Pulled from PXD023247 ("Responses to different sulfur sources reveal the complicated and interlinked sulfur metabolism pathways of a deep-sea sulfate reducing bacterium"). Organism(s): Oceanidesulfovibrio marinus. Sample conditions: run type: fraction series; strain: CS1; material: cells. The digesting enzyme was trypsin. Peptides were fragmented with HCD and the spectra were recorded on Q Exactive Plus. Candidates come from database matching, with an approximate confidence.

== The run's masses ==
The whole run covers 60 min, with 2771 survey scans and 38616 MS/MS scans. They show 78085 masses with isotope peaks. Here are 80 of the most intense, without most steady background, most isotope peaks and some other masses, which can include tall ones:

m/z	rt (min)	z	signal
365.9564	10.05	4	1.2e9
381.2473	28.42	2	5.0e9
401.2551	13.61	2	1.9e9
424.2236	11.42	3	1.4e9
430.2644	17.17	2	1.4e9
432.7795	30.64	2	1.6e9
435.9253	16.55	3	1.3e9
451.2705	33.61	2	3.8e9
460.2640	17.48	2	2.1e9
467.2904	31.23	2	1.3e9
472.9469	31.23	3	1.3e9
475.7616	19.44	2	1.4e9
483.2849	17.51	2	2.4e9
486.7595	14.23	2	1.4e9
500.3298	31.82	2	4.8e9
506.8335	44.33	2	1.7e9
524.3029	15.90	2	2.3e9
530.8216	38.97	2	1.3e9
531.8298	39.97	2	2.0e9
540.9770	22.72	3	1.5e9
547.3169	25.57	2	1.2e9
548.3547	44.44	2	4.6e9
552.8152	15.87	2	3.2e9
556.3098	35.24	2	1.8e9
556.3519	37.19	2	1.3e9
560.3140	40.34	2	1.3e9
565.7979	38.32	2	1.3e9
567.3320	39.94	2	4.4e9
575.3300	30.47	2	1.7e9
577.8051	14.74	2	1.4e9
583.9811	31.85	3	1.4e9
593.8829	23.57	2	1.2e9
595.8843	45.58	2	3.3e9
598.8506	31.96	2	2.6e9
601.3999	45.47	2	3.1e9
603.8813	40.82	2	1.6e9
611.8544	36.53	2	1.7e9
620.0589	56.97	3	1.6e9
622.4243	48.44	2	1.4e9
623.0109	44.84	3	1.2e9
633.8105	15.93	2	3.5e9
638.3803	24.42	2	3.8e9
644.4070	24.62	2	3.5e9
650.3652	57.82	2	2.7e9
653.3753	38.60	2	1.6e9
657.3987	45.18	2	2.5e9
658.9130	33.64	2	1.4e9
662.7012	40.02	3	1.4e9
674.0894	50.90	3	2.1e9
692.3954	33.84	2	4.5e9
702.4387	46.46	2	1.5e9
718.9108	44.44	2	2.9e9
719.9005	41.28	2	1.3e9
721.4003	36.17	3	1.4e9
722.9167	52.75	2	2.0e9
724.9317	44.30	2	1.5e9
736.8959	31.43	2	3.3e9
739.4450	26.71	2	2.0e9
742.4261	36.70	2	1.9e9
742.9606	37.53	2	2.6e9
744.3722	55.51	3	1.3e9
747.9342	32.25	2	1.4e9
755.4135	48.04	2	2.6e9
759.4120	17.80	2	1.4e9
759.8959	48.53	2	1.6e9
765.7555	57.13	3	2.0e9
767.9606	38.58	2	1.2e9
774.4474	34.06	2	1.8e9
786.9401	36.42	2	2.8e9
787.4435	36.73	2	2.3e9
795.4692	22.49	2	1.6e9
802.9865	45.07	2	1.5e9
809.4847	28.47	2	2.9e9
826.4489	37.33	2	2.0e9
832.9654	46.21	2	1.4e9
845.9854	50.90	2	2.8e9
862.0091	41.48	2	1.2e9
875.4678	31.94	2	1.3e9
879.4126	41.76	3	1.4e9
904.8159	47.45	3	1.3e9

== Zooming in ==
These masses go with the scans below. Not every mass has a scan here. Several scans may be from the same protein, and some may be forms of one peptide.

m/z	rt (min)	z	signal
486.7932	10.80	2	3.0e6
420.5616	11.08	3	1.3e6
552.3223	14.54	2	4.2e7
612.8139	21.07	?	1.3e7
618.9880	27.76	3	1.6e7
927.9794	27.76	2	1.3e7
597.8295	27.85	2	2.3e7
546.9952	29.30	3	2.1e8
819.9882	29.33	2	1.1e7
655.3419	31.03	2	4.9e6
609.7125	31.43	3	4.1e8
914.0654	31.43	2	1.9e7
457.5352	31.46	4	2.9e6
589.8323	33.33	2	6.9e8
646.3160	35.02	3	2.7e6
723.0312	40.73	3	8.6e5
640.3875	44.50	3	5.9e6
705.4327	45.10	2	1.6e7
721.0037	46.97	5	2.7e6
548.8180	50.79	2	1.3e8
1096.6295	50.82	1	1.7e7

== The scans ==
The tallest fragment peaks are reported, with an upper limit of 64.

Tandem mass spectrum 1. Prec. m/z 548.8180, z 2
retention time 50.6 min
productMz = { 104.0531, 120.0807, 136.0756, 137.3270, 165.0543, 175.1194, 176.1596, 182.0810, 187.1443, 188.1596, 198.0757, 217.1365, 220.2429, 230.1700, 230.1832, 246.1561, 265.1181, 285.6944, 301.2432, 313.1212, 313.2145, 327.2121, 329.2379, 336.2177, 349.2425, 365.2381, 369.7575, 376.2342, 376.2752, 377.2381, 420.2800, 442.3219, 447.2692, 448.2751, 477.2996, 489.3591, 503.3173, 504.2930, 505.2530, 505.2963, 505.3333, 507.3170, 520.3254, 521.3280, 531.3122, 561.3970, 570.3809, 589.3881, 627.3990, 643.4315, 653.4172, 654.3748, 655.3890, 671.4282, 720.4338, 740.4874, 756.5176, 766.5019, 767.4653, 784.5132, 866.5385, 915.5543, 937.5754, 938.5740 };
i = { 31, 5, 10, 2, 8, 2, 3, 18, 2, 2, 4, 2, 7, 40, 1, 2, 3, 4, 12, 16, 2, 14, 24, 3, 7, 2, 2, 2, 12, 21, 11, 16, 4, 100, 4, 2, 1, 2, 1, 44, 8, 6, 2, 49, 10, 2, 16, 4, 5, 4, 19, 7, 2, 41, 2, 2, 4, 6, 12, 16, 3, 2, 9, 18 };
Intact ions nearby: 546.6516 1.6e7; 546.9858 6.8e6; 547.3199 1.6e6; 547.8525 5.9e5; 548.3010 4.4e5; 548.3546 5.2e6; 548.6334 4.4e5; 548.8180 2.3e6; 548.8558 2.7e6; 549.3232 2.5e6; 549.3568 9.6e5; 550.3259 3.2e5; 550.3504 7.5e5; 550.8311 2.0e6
Fragment annotation: y1 (182.0810), y2 (313.1212), b1 (329.2379), b2 (442.3219), b3 (570.3809), b4 (671.4282), b5 (784.5132), b6 (915.5543), b4-H2O (653.4172), b5-H2O (766.5019), a1 (301.2432), a4 (643.4315), a5 (756.5176), immonium M (104.0531), immonium Y (136.0756), intact tag (230.1700)
Call: (tmt)-VLQTIMY, confident

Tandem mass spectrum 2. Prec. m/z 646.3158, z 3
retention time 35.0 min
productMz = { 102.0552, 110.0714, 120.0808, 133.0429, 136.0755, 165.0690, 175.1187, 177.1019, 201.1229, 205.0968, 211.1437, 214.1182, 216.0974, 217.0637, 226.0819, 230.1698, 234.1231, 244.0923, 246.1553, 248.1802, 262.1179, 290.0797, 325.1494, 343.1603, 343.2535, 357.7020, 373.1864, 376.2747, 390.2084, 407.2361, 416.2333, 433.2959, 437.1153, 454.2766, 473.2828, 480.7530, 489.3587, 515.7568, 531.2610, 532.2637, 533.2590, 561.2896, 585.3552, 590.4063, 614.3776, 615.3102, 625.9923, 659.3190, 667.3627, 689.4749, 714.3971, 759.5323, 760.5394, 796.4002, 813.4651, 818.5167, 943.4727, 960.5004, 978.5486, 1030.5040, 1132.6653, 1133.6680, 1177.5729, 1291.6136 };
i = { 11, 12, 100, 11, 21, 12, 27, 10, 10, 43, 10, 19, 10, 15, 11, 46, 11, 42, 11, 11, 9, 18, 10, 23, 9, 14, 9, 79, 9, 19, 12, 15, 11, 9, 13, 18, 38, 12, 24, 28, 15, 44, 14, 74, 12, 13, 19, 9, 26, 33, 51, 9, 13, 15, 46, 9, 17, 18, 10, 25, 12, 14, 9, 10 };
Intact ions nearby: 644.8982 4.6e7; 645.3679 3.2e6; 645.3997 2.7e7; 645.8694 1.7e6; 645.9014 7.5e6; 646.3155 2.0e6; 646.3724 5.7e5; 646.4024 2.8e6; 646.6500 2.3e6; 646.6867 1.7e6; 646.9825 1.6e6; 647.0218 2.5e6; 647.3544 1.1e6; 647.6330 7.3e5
Fragment annotation: y1 (175.1187), y2 (246.1553), y4 (473.2828), y6 (667.3627), y7 (796.4002), y8 (943.4727), y9 (1030.5040), y9²⁺ (515.7568), y10 (1177.5729), y11 (1291.6136), b2 (205.0968), a2 (177.1019), internal VNE-H2O (325.1494), internal VNE (343.1603), immonium E (102.0552), immonium H (110.0714), immonium F (120.0808)
Call: FGVNEVNFSFEGHQVAR, confident

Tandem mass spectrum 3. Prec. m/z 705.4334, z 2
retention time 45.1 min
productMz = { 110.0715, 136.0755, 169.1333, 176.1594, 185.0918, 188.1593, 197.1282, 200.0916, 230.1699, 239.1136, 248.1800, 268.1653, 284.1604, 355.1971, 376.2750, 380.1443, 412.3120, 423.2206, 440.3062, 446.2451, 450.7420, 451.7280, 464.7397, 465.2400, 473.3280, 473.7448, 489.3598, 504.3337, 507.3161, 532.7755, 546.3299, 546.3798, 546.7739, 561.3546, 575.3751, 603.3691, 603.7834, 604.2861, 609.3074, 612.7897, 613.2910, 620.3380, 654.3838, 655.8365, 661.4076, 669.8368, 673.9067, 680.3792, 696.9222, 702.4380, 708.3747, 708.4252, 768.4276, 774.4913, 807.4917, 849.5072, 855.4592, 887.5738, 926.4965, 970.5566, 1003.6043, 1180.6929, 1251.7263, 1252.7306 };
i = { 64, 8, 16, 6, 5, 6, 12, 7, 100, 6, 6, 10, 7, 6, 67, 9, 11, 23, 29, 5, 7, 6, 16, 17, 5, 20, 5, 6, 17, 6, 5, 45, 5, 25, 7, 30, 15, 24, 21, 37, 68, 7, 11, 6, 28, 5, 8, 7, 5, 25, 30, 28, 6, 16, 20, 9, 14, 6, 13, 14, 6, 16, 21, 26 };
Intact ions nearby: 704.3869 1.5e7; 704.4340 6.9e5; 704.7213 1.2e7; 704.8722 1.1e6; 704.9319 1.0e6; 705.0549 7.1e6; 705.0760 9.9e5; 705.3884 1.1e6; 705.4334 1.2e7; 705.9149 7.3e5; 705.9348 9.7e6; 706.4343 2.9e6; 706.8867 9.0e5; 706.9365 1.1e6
Fragment annotation: y1 (376.2750), y2 (504.3337), y3 (561.3546), y4 (708.4252), y5 (807.4917), y6 (970.5566), b2 (440.3062), b3 (603.3691), b4 (702.4380), b5 (849.5072), a2 (412.3120), a3 (575.3751), precursor-NH3²⁺ (696.9222), immonium Y (136.0755), intact tag (230.1699)
Call: (tmt)-PLYVFGQK(tmt), confident

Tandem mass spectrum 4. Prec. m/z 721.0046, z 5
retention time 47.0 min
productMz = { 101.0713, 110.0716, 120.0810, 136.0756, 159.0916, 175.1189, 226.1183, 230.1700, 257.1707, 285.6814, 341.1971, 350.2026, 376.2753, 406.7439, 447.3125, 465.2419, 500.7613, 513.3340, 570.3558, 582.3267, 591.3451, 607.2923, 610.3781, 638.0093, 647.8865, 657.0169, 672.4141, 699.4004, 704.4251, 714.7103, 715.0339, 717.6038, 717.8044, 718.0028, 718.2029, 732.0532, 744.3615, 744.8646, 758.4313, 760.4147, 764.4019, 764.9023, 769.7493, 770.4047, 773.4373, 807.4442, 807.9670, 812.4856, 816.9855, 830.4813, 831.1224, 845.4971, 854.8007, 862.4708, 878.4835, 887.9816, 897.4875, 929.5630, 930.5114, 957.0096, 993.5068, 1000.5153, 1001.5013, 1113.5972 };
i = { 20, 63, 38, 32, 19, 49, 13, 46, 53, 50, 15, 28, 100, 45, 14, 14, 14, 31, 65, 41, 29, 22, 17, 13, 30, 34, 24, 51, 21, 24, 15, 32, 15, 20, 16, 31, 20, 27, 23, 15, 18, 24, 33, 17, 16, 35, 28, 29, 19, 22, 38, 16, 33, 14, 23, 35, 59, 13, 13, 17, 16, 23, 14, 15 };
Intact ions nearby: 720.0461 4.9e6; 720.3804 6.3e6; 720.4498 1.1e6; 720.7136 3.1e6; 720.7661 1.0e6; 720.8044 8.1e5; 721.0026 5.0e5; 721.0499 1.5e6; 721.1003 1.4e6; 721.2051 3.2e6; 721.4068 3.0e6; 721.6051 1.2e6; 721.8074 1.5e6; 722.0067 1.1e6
Fragment annotation: y1 (376.2753), y2 (513.3340), y2²⁺ (257.1707), y3 (570.3558), y3²⁺ (285.6814), y4 (699.4004), y4²⁺ (350.2026), y5 (812.4856), y5²⁺ (406.7439), y10²⁺ (591.3451), y11²⁺ (647.8865), y12²⁺ (704.4251), y14²⁺ (816.9855), y15²⁺ (845.4971), b3 (607.2923), b7²⁺ (582.3267), b11²⁺ (758.4313), b12²⁺ (807.9670), b13²⁺ (887.9816), b14³⁺ (638.0093), b15³⁺ (657.0169), b17³⁺ (732.0532), b18³⁺ (769.7493), b19³⁺ (807.4442), b20³⁺ (831.1224), b21³⁺ (854.8007), b22³⁺ (878.4835), b23³⁺ (897.4875), b24³⁺ (930.5114), y4-H2O²⁺ (341.1971), precursor-NH3⁵⁺ (717.6038), internal PQ (226.1183), immonium Q (101.0713), immonium H (110.0716), immonium F (120.0810), intact tag (230.1700), precursor-NH3⁵⁺ 13C (717.8044), precursor-NH3⁵⁺ 13C2 (718.0028), precursor-NH3⁵⁺ 13C3 (718.2029)
Call: (tmt)-DFDAAGK(tmt)PIAAVC(cam)HGPQILAAAGVLEGHK(tmt), confident

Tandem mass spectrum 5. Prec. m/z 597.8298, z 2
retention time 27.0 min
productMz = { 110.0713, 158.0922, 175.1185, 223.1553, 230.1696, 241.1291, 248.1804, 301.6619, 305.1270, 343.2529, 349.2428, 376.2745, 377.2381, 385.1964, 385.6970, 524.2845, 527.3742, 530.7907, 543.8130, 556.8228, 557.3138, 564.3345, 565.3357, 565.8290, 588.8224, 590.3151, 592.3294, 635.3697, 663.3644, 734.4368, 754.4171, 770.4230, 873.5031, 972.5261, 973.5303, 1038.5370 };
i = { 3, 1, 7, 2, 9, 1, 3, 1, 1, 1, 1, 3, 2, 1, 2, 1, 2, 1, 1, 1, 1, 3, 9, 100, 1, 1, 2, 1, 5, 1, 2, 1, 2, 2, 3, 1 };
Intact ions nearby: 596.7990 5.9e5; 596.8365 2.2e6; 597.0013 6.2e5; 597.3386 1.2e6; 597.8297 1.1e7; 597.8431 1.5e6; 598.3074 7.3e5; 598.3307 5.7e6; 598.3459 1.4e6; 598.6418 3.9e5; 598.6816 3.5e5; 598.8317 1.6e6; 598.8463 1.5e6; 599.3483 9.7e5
Fragment annotation: y1 (175.1185), b1 (377.2381), b3 (592.3294), b4 (663.3644), b6 (873.5031), y1-NH3 (158.0922), y2-NH3 (305.1270), y7-CH4SO (754.4171), a1 (349.2428), a3 (564.3345), a4 (635.3697), precursor-CH4SO²⁺ (565.8290), precursor-H2O²⁺ (588.8224), intact tag (230.1696)
Call: (tmt)-FTNAPLM(ox)R, probable

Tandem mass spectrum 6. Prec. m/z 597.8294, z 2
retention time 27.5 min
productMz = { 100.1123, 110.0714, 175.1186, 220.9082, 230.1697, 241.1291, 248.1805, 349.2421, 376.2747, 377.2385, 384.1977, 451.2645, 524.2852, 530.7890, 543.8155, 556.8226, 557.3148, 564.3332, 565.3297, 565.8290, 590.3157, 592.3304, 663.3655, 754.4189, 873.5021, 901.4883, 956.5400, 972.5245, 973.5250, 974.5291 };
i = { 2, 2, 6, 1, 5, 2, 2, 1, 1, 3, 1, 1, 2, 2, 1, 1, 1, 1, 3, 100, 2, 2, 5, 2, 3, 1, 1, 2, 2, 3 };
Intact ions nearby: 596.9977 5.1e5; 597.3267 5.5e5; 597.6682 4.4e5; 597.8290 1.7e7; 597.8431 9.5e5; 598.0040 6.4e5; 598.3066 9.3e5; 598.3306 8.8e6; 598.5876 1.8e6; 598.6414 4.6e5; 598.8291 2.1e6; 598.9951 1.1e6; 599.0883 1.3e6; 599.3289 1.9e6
Same precursor as scan 5. Recurring here: scan 5's b1, b3, b4, b6 and y1.
Fragment annotation: y1 (175.1186), b1 (377.2385), b3 (592.3304), b4 (663.3655), b6 (873.5021), y7-CH4SO (754.4189), b7-CH4SO (956.5400), a1 (349.2421), a3 (564.3332), precursor-CH4SO²⁺ (565.8290), intact tag (230.1697)
Call: (tmt)-FTNAPLM(ox)R, probable

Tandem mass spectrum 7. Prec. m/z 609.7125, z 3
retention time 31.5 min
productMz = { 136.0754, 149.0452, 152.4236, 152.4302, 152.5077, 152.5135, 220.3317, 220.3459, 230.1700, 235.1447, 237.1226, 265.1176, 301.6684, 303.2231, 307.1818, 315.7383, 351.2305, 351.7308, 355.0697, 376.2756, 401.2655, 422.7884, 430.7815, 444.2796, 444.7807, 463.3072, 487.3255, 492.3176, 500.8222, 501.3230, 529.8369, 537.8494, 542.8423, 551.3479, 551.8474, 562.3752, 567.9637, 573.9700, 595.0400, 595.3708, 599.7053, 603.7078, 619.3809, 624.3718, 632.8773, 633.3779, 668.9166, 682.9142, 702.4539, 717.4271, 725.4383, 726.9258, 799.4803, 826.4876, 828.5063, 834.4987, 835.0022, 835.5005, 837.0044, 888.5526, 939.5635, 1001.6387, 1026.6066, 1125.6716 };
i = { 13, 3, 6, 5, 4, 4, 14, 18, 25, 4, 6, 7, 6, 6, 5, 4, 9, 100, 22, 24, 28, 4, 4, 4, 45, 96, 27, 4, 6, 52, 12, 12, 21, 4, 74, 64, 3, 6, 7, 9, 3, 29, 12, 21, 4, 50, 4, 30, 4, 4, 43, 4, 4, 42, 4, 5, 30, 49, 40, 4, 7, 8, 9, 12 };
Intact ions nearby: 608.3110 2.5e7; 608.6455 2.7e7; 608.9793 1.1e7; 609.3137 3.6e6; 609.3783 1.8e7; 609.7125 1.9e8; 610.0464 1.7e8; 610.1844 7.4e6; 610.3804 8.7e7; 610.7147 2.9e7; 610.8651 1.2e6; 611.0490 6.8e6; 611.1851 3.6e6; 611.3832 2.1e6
Fragment annotation: y1 (376.2756), y2 (463.3072), y3 (562.3752), y4 (725.4383), y5 (826.4876), y6 (939.5635), y7 (1026.6066), y8 (1125.6716), b2 (702.4539), b2²⁺ (351.7308), b3²⁺ (401.2655), b4 (888.5526), b4²⁺ (444.7807), b5 (1001.6387), b5²⁺ (501.3230), b6²⁺ (551.8474), b7²⁺ (633.3779), b8²⁺ (682.9142), b5-H2O²⁺ (492.3176), b6-H2O²⁺ (542.8423), b7-H2O²⁺ (624.3718), b9-H2O²⁺ (717.4271), precursor-H2O³⁺ (603.7078), internal TY-CO (237.1226), internal TY (265.1176), immonium Y (136.0754), intact tag (230.1700)
Call: (tmt)-K(tmt)DVSLTYVSK(tmt), confident

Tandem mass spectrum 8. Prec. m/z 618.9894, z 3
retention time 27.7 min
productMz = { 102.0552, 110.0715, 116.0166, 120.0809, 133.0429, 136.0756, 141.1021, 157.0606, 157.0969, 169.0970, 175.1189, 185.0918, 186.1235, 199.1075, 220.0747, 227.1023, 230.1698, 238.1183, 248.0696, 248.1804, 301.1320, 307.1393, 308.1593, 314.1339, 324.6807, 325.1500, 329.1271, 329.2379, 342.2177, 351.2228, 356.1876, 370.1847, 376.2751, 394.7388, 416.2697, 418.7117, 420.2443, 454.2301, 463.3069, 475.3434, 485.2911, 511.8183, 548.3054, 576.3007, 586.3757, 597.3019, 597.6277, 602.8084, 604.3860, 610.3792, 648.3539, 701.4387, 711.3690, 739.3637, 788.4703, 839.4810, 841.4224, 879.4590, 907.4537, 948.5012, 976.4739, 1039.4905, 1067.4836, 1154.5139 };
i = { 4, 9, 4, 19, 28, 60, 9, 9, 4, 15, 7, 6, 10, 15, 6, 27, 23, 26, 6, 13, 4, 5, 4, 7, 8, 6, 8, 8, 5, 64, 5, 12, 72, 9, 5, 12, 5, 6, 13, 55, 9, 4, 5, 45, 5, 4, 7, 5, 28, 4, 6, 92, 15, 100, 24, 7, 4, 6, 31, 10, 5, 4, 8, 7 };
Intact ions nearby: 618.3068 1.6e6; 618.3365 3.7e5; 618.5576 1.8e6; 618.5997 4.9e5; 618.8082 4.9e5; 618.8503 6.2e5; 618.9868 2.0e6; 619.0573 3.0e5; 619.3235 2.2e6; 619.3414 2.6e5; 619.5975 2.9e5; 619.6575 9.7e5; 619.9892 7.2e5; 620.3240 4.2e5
Fragment annotation: y1 (376.2751), y2 (475.3434), y3 (604.3860), y4 (701.4387), y4²⁺ (351.2228), y5 (788.4703), y5²⁺ (394.7388), y6 (948.5012), b1 (329.2379), b2 (416.2697), b3 (576.3007), b4 (739.3637), b6 (907.4537), b7 (1067.4836), b8 (1154.5139), y3-H2O (586.3757), y4-H2O²⁺ (342.2177), a3 (548.3054), a4 (711.3690), a6 (879.4590), a7 (1039.4905), internal PA-CO (141.1021), internal SP-CO (157.0969), internal PA (169.0970), internal SP (185.0918), internal PE-CO (199.1075), internal SC(cam)-CO (220.0747), internal PE (227.1023), internal SC(cam) (248.0696), internal SPE (314.1339), internal PAC(cam) (329.1271), immonium E (102.0552), immonium C(cam) (133.0429), immonium Y (136.0756), intact tag (230.1698)
Call: (tmt)-VSC(cam)YPAC(cam)SPEVK(tmt), confident

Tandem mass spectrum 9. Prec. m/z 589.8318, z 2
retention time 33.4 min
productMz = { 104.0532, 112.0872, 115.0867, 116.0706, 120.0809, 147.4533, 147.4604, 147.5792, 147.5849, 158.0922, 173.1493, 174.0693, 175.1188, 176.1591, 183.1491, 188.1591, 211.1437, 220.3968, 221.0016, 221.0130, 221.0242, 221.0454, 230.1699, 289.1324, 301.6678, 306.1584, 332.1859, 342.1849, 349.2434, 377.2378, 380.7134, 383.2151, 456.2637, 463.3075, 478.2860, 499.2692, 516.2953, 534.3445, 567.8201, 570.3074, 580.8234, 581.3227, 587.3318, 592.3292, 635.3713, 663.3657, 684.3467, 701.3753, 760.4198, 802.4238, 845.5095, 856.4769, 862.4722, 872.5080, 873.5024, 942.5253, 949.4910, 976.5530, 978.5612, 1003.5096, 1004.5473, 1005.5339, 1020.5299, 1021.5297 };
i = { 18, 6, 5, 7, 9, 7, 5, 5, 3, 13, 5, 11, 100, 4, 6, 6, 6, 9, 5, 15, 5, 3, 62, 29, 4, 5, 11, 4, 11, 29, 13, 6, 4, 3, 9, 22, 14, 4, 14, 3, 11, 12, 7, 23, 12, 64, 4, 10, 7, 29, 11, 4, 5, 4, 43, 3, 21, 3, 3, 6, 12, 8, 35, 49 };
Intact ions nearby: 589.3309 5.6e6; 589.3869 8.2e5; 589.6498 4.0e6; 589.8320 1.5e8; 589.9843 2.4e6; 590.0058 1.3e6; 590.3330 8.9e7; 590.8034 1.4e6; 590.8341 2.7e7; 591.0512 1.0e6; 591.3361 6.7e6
Against scan 6, this peptide measures about 16.00 Da lighter. Shared peaks include that scan's b1, b3, b4, b6 and y1.
Fragment annotation: y1 (175.1188), y2 (306.1584), y4 (516.2953), y5 (587.3318), y6 (701.3753), y7 (802.4238), b1 (377.2378), b2 (478.2860), b3 (592.3292), b4 (663.3657), b5 (760.4198), b6 (873.5024), b7 (1004.5473), y1-NH3 (158.0922), y2-NH3 (289.1324), y4-NH3 (499.2692), y5-NH3 (570.3074), y6-NH3 (684.3467), b6-NH3 (856.4769), a1 (349.2434), a4 (635.3713), a6 (845.5095), a7 (976.5530), precursor-H2O²⁺ (580.8234), precursor-NH3²⁺ (581.3227), internal PL-CO (183.1491), internal PL (211.1437), internal PLM (342.1849), immonium M (104.0532), immonium R-NH3 (112.0872), immonium F (120.0809), intact tag (230.1699)
Call: (tmt)-FTNAPLMR, confident

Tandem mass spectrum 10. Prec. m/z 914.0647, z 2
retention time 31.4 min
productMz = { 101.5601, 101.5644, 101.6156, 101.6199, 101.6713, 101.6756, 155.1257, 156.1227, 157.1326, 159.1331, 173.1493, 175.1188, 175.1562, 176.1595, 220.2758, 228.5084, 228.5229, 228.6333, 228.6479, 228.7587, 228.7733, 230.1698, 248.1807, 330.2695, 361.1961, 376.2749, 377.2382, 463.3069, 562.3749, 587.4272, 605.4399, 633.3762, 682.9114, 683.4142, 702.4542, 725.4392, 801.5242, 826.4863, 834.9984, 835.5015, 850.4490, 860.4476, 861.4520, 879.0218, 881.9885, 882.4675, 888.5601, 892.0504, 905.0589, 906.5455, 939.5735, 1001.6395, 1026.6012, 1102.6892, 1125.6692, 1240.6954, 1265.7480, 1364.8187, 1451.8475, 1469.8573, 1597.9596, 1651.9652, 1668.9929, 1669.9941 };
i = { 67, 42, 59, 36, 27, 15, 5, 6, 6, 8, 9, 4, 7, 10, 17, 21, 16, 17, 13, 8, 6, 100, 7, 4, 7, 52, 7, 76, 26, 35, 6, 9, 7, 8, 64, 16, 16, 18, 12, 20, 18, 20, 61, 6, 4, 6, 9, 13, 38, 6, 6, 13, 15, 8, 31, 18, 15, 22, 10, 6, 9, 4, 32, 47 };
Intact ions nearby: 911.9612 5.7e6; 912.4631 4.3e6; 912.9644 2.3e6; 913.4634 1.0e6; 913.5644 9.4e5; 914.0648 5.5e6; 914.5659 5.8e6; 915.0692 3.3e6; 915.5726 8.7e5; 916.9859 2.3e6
The same neutral mass as scan 7, in a different charge state and at about the same time. Recurring here: that scan's y1, y2, y3, y4, y5, y6, y7 and y8.
Fragment annotation: y1 (376.2749), y2 (463.3069), y3 (562.3749), y4 (725.4392), y5 (826.4863), y6 (939.5735), y7 (1026.6012), y8 (1125.6692), y9 (1240.6954), b1 (587.4272), b2 (702.4542), b3 (801.5242), b4 (888.5601), b5 (1001.6395), b6 (1102.6892), b7 (1265.7480), b7²⁺ (633.3762), b8 (1364.8187), b8²⁺ (682.9114), b9 (1451.8475), precursor-H2O²⁺ (905.0589), intact tag (230.1698), b8²⁺ 13C (683.4142)
Call: (tmt)-K(tmt)DVSLTYVSK(tmt), confident

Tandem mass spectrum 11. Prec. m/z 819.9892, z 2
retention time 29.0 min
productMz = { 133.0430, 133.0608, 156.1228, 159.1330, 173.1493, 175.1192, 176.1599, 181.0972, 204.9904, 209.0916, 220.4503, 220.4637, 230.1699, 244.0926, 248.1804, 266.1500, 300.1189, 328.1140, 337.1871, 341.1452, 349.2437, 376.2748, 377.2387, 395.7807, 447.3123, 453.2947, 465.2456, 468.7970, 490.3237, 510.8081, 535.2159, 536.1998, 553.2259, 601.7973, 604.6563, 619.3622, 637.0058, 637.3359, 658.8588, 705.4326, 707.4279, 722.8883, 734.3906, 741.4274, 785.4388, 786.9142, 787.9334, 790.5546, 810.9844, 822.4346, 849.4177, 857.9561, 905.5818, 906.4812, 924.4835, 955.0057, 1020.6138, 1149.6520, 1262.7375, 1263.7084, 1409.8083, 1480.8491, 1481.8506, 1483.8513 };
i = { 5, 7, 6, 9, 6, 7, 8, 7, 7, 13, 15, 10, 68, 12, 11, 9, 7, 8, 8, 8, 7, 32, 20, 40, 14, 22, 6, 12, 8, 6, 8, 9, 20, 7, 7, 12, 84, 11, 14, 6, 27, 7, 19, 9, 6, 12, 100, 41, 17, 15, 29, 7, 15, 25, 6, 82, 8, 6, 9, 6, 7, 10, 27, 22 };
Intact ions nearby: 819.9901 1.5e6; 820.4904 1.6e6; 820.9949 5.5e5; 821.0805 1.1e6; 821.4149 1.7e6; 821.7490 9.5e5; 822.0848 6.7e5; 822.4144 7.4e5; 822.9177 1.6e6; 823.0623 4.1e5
Fragment annotation: y1 (376.2748), y3 (790.5546), y4 (905.5818), y4²⁺ (453.2947), y5 (1020.6138), y5²⁺ (510.8081), y6 (1149.6520), y7 (1262.7375), b1 (377.2387), b2 (490.3237), b3 (619.3622), b4 (734.3906), b5 (849.4177), b7 (1263.7084), a1 (349.2437), precursor-H2O²⁺ (810.9844), intact tag (230.1699)
Call: (tmt)-FLEDN(deam)GK(tmt)K(tmt), confident

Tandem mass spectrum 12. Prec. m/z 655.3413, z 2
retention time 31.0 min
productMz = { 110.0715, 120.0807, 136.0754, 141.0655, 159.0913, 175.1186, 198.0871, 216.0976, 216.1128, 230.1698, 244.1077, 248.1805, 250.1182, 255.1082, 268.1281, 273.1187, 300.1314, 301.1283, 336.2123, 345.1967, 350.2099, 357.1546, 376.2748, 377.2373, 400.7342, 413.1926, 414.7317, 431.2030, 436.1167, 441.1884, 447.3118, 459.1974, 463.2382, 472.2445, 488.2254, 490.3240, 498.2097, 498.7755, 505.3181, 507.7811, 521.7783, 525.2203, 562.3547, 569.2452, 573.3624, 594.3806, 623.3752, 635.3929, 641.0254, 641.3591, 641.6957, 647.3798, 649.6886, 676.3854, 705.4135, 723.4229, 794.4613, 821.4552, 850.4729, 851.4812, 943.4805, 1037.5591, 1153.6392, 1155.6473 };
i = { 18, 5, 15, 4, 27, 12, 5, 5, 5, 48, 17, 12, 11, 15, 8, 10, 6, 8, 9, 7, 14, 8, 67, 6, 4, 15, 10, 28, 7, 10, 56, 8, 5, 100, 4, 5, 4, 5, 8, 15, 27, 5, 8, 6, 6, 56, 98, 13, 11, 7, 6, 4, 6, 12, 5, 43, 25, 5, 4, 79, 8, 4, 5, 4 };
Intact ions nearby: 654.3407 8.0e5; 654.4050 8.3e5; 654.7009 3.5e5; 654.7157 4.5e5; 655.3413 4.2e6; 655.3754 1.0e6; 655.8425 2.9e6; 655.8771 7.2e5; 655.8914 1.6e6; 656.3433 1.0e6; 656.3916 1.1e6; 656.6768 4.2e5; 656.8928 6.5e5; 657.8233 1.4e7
Fragment annotation: y1 (376.2748), y2 (447.3118), y3 (594.3806), y4 (723.4229), y5 (794.4613), y6 (851.4812), y7 (1037.5591), b3 (216.0976), b4 (273.1187), b5 (459.1974), y4-H2O (705.4135), b3-H2O (198.0871), b4-H2O (255.1082), b5-H2O (441.1884), b6-H2O (498.2097), b7-H2O (569.2452), a5 (431.2030), internal GW-CO (216.1128), internal GW (244.1077), internal GWG (301.1283), immonium F (120.0807), immonium W (159.0913), intact tag (230.1698)
Call: GGTGWGAEFAK(tmt), confident

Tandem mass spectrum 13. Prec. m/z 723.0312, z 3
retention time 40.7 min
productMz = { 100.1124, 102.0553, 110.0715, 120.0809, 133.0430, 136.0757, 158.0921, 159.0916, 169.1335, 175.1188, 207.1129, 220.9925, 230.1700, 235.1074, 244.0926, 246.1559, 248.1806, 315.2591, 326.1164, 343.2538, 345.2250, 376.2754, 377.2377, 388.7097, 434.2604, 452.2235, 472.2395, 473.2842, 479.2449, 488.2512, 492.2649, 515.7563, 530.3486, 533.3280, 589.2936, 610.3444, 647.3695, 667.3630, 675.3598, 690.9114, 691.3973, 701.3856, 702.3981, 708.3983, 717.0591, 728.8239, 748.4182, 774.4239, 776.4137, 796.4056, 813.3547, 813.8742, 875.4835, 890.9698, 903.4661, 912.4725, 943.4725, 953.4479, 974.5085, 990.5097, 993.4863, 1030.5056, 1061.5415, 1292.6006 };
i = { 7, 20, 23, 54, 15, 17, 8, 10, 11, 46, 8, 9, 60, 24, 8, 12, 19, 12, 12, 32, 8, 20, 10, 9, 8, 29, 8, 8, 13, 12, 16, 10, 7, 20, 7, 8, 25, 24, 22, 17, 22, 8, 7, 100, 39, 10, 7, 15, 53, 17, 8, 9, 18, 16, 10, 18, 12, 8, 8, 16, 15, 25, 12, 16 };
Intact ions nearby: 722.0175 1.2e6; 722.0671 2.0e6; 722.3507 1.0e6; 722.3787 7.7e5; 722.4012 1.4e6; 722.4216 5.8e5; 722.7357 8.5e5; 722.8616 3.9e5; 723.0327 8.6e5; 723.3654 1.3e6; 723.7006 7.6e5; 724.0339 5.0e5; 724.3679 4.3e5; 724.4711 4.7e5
Against scan 2, this peptide measures about 230.15 Da heavier. Recurring here: that scan's y1, y2, y4, y6, y7, y8, y9 and y9²⁺.
Fragment annotation: y1 (175.1188), y2 (246.1559), y3 (345.2250), y4 (473.2842), y5 (610.3444), y6 (667.3630), y7 (796.4056), y8 (943.4725), y8²⁺ (472.2395), y9 (1030.5056), y9²⁺ (515.7563), y10²⁺ (589.2936), y11 (1292.6006), b1 (377.2377), b2 (434.2604), b3 (533.3280), b4 (647.3695), b5 (776.4137), b6 (875.4835), b7 (990.5097), y1-NH3 (158.0921), a5 (748.4182), immonium E (102.0553), immonium H (110.0715), immonium F (120.0809), intact tag (230.1700)
Call: (tmt)-FGVNEVN(deam)FSFEGHQVAR, probable

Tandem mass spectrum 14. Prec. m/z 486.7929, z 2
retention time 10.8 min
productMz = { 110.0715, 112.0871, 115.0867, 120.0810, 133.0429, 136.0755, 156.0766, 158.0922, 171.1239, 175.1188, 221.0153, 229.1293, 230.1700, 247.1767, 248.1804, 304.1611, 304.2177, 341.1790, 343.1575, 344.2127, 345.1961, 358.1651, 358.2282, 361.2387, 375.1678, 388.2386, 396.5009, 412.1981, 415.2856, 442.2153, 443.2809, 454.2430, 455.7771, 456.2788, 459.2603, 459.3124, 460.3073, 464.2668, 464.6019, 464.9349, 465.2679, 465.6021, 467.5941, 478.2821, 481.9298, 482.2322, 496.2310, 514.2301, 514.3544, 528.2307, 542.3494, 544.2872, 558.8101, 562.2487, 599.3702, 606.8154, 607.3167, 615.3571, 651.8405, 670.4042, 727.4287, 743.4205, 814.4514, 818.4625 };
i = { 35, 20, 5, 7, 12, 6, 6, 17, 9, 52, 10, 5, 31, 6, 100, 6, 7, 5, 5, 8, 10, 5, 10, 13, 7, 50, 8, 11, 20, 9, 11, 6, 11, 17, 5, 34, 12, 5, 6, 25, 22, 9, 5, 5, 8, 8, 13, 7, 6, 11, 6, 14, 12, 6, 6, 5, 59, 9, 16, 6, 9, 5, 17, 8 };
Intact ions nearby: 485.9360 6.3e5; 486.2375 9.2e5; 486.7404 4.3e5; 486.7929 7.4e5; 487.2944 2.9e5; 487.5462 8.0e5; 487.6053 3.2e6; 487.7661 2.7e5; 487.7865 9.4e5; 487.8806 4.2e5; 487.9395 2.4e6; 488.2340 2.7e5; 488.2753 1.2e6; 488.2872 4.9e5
Fragment annotation: y1 (175.1188), y7 (615.3571), b1 (358.2282), b3 (542.3494), b4 (599.3702), b5 (670.4042), b6 (727.4287), y1-NH3 (158.0922), y2-NH3 (229.1293), a3 (514.3544), precursor-NH3²⁺ (478.2821), immonium R-NH3 (112.0871), intact tag (230.1700)
Call: (tmt)-QALGAGAR, probable

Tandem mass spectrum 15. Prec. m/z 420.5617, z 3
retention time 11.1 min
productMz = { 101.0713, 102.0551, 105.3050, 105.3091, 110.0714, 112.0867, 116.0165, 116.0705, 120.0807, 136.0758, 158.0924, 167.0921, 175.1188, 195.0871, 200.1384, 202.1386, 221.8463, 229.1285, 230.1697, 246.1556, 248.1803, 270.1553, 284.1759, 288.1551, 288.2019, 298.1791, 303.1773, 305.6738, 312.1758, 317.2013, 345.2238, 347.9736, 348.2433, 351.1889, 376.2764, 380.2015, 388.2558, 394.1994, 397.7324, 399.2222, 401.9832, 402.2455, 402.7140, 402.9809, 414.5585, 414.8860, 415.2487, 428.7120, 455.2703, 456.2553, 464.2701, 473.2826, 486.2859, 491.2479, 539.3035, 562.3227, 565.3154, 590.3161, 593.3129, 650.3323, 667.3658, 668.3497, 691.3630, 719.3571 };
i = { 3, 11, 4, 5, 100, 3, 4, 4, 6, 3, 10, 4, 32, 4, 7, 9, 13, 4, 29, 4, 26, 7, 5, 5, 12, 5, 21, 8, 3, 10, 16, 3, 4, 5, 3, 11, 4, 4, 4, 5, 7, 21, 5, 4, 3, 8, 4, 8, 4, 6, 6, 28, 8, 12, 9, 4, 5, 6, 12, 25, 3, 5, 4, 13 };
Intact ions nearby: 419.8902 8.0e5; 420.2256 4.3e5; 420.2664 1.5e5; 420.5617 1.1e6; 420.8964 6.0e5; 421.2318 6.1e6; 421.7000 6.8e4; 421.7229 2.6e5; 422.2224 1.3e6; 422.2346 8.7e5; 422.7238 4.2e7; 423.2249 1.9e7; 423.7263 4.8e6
Compared with scan 2, the neutral mass is about 677.26 Da lighter. Recurring here: scan 2's y1, y2, y4 and y6.
Fragment annotation: y1 (175.1188), y2 (246.1556), y3 (345.2238), y4 (473.2826), y5²⁺ (305.6738), y6 (667.3658), b1 (317.2013), b2 (464.2701), b3 (593.3129), b4 (650.3323), b5²⁺ (394.1994), y1-NH3 (158.0924), y2-NH3 (229.1285), y4-H2O (455.2703), y4-NH3 (456.2553), a3 (565.3154), precursor-H2O³⁺ (414.5585), precursor-NH3³⁺ (414.8860), internal GH-CO (167.0921), internal GH (195.0871), immonium Q (101.0713), immonium E (102.0551), immonium H (110.0714), immonium R-NH3 (112.0867), immonium F (120.0807), intact tag (230.1697)
Call: (tmt)-SFEGHQVAR, confident

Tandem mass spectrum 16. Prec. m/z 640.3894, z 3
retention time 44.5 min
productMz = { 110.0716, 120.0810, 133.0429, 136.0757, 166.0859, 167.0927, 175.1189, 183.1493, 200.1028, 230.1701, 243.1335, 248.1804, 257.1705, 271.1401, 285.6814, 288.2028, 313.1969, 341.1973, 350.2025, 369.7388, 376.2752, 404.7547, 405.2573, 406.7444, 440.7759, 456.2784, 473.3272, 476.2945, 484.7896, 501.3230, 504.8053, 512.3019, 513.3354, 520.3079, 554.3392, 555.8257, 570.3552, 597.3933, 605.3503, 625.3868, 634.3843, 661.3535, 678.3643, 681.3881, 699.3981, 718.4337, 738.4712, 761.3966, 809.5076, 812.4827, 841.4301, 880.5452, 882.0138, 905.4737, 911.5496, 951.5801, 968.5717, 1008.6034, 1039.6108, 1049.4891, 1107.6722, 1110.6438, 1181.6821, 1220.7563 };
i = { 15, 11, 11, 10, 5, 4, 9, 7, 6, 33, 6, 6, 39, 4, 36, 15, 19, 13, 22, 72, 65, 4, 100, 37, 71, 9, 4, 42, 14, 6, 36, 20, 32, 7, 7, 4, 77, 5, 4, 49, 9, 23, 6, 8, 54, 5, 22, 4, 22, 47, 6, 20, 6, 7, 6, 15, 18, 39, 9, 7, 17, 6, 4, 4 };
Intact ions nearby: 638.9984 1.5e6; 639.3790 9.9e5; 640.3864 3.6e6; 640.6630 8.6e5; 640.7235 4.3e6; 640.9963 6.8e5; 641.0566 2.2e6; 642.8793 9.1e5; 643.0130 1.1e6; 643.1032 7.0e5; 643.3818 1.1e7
Compared with scan 4, this peptide measures about 1681.84 Da lighter. The peaks in common include scan 4's y2, y2²⁺, y3, y3²⁺, y4, y4²⁺, y5 and y5²⁺.
Fragment annotation: y1 (376.2752), y2 (513.3354), y2²⁺ (257.1705), y3 (570.3552), y3²⁺ (285.6814), y4 (699.3981), y4²⁺ (350.2025), y5 (812.4827), y5²⁺ (406.7444), y6 (911.5496), y6²⁺ (456.2784), y7 (968.5717), y7²⁺ (484.7896), y8 (1039.6108), y8²⁺ (520.3079), y9 (1110.6438), y9²⁺ (555.8257), y10 (1181.6821), b3 (512.3019), b4 (625.3868), b5 (738.4712), b6 (809.5076), b7 (880.5452), b8 (951.5801), b9 (1008.6034), b10 (1107.6722), b11 (1220.7563), y4-H2O (681.3881), y4-H2O²⁺ (341.1973), a4 (597.3933), precursor-H2O³⁺ (634.3843), internal AAG (200.1028), internal LE (243.1335), internal AAAG (271.1401), immonium H (110.0716), intact tag (230.1701)
Call: (tmt)-GPQILAAAGVLEGHK(tmt), confident

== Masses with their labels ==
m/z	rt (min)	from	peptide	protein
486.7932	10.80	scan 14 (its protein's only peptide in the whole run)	(tmt)-QALGAGAR	Anaerobic ribonucleoside-triphosphate reductase activating protein (A0ABX6NKY0) (rests on one peptide)
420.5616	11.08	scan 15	(tmt)-SFEGHQVAR	Uncharacterized protein (A0A6P1ZGX4)
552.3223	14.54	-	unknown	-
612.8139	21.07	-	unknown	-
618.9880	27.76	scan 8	(tmt)-VSC(cam)YPAC(cam)SPEVK(tmt)	DJ-1/PfpI family protein (A0ABX6NGM7)
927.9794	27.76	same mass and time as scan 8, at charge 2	(tmt)-VSC(cam)YPAC(cam)SPEVK(tmt)	DJ-1/PfpI family protein (A0ABX6NGM7)
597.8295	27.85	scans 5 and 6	(tmt)-FTNAPLM(ox)R	Uncharacterized protein (A0A6P1ZGX4)
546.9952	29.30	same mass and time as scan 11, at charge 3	(tmt)-FLEDN(deam)GK(tmt)K(tmt)	Uncharacterized protein (A0A6P1ZGX4)
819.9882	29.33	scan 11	(tmt)-FLEDN(deam)GK(tmt)K(tmt)	Uncharacterized protein (A0A6P1ZGX4)
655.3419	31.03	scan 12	GGTGWGAEFAK(tmt)	Uncharacterized protein (A0A6P1ZGX4)
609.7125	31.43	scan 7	(tmt)-K(tmt)DVSLTYVSK(tmt)	Uncharacterized protein (A0A6P1ZGX4)
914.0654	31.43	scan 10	(tmt)-K(tmt)DVSLTYVSK(tmt)	Uncharacterized protein (A0A6P1ZGX4)
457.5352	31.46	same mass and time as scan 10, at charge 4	(tmt)-K(tmt)DVSLTYVSK(tmt)	Uncharacterized protein (A0A6P1ZGX4)
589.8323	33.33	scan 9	(tmt)-FTNAPLMR	Uncharacterized protein (A0A6P1ZGX4)
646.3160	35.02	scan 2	FGVNEVNFSFEGHQVAR	Uncharacterized protein (A0A6P1ZGX4)
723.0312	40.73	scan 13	(tmt)-FGVNEVN(deam)FSFEGHQVAR	Uncharacterized protein (A0A6P1ZGX4)
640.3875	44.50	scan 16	(tmt)-GPQILAAAGVLEGHK(tmt)	DJ-1/PfpI family protein (A0ABX6NGM7)
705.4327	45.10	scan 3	(tmt)-PLYVFGQK(tmt)	Uncharacterized protein (A0A6P1ZGX4)
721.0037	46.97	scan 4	(tmt)-DFDAAGK(tmt)PIAAVC(cam)HGPQILAAAGVLEGHK(tmt)	DJ-1/PfpI family protein (A0ABX6NGM7)
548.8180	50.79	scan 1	(tmt)-VLQTIMY	Uncharacterized protein (A0A6P1ZGX4)
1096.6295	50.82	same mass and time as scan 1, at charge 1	(tmt)-VLQTIMY	Uncharacterized protein (A0A6P1ZGX4)

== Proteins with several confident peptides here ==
- Scans 1, 2, 3, 5, 6, 7, 9, 10, 11, 12, 13 and 15: 8 peptides of Uncharacterized protein (DQK91_10590, A0A6P1ZGX4). These scans cover residues 28-44, 59-68, 74-81, 83-89, 111-121, 126-133 and 165-172 of its 183 residues.
- Scans 4, 8 and 16: 3 peptides of DJ-1/PfpI family protein (E8L03_12615, A0ABX6NGM7). These scans cover residues 106-146 of its 189 residues.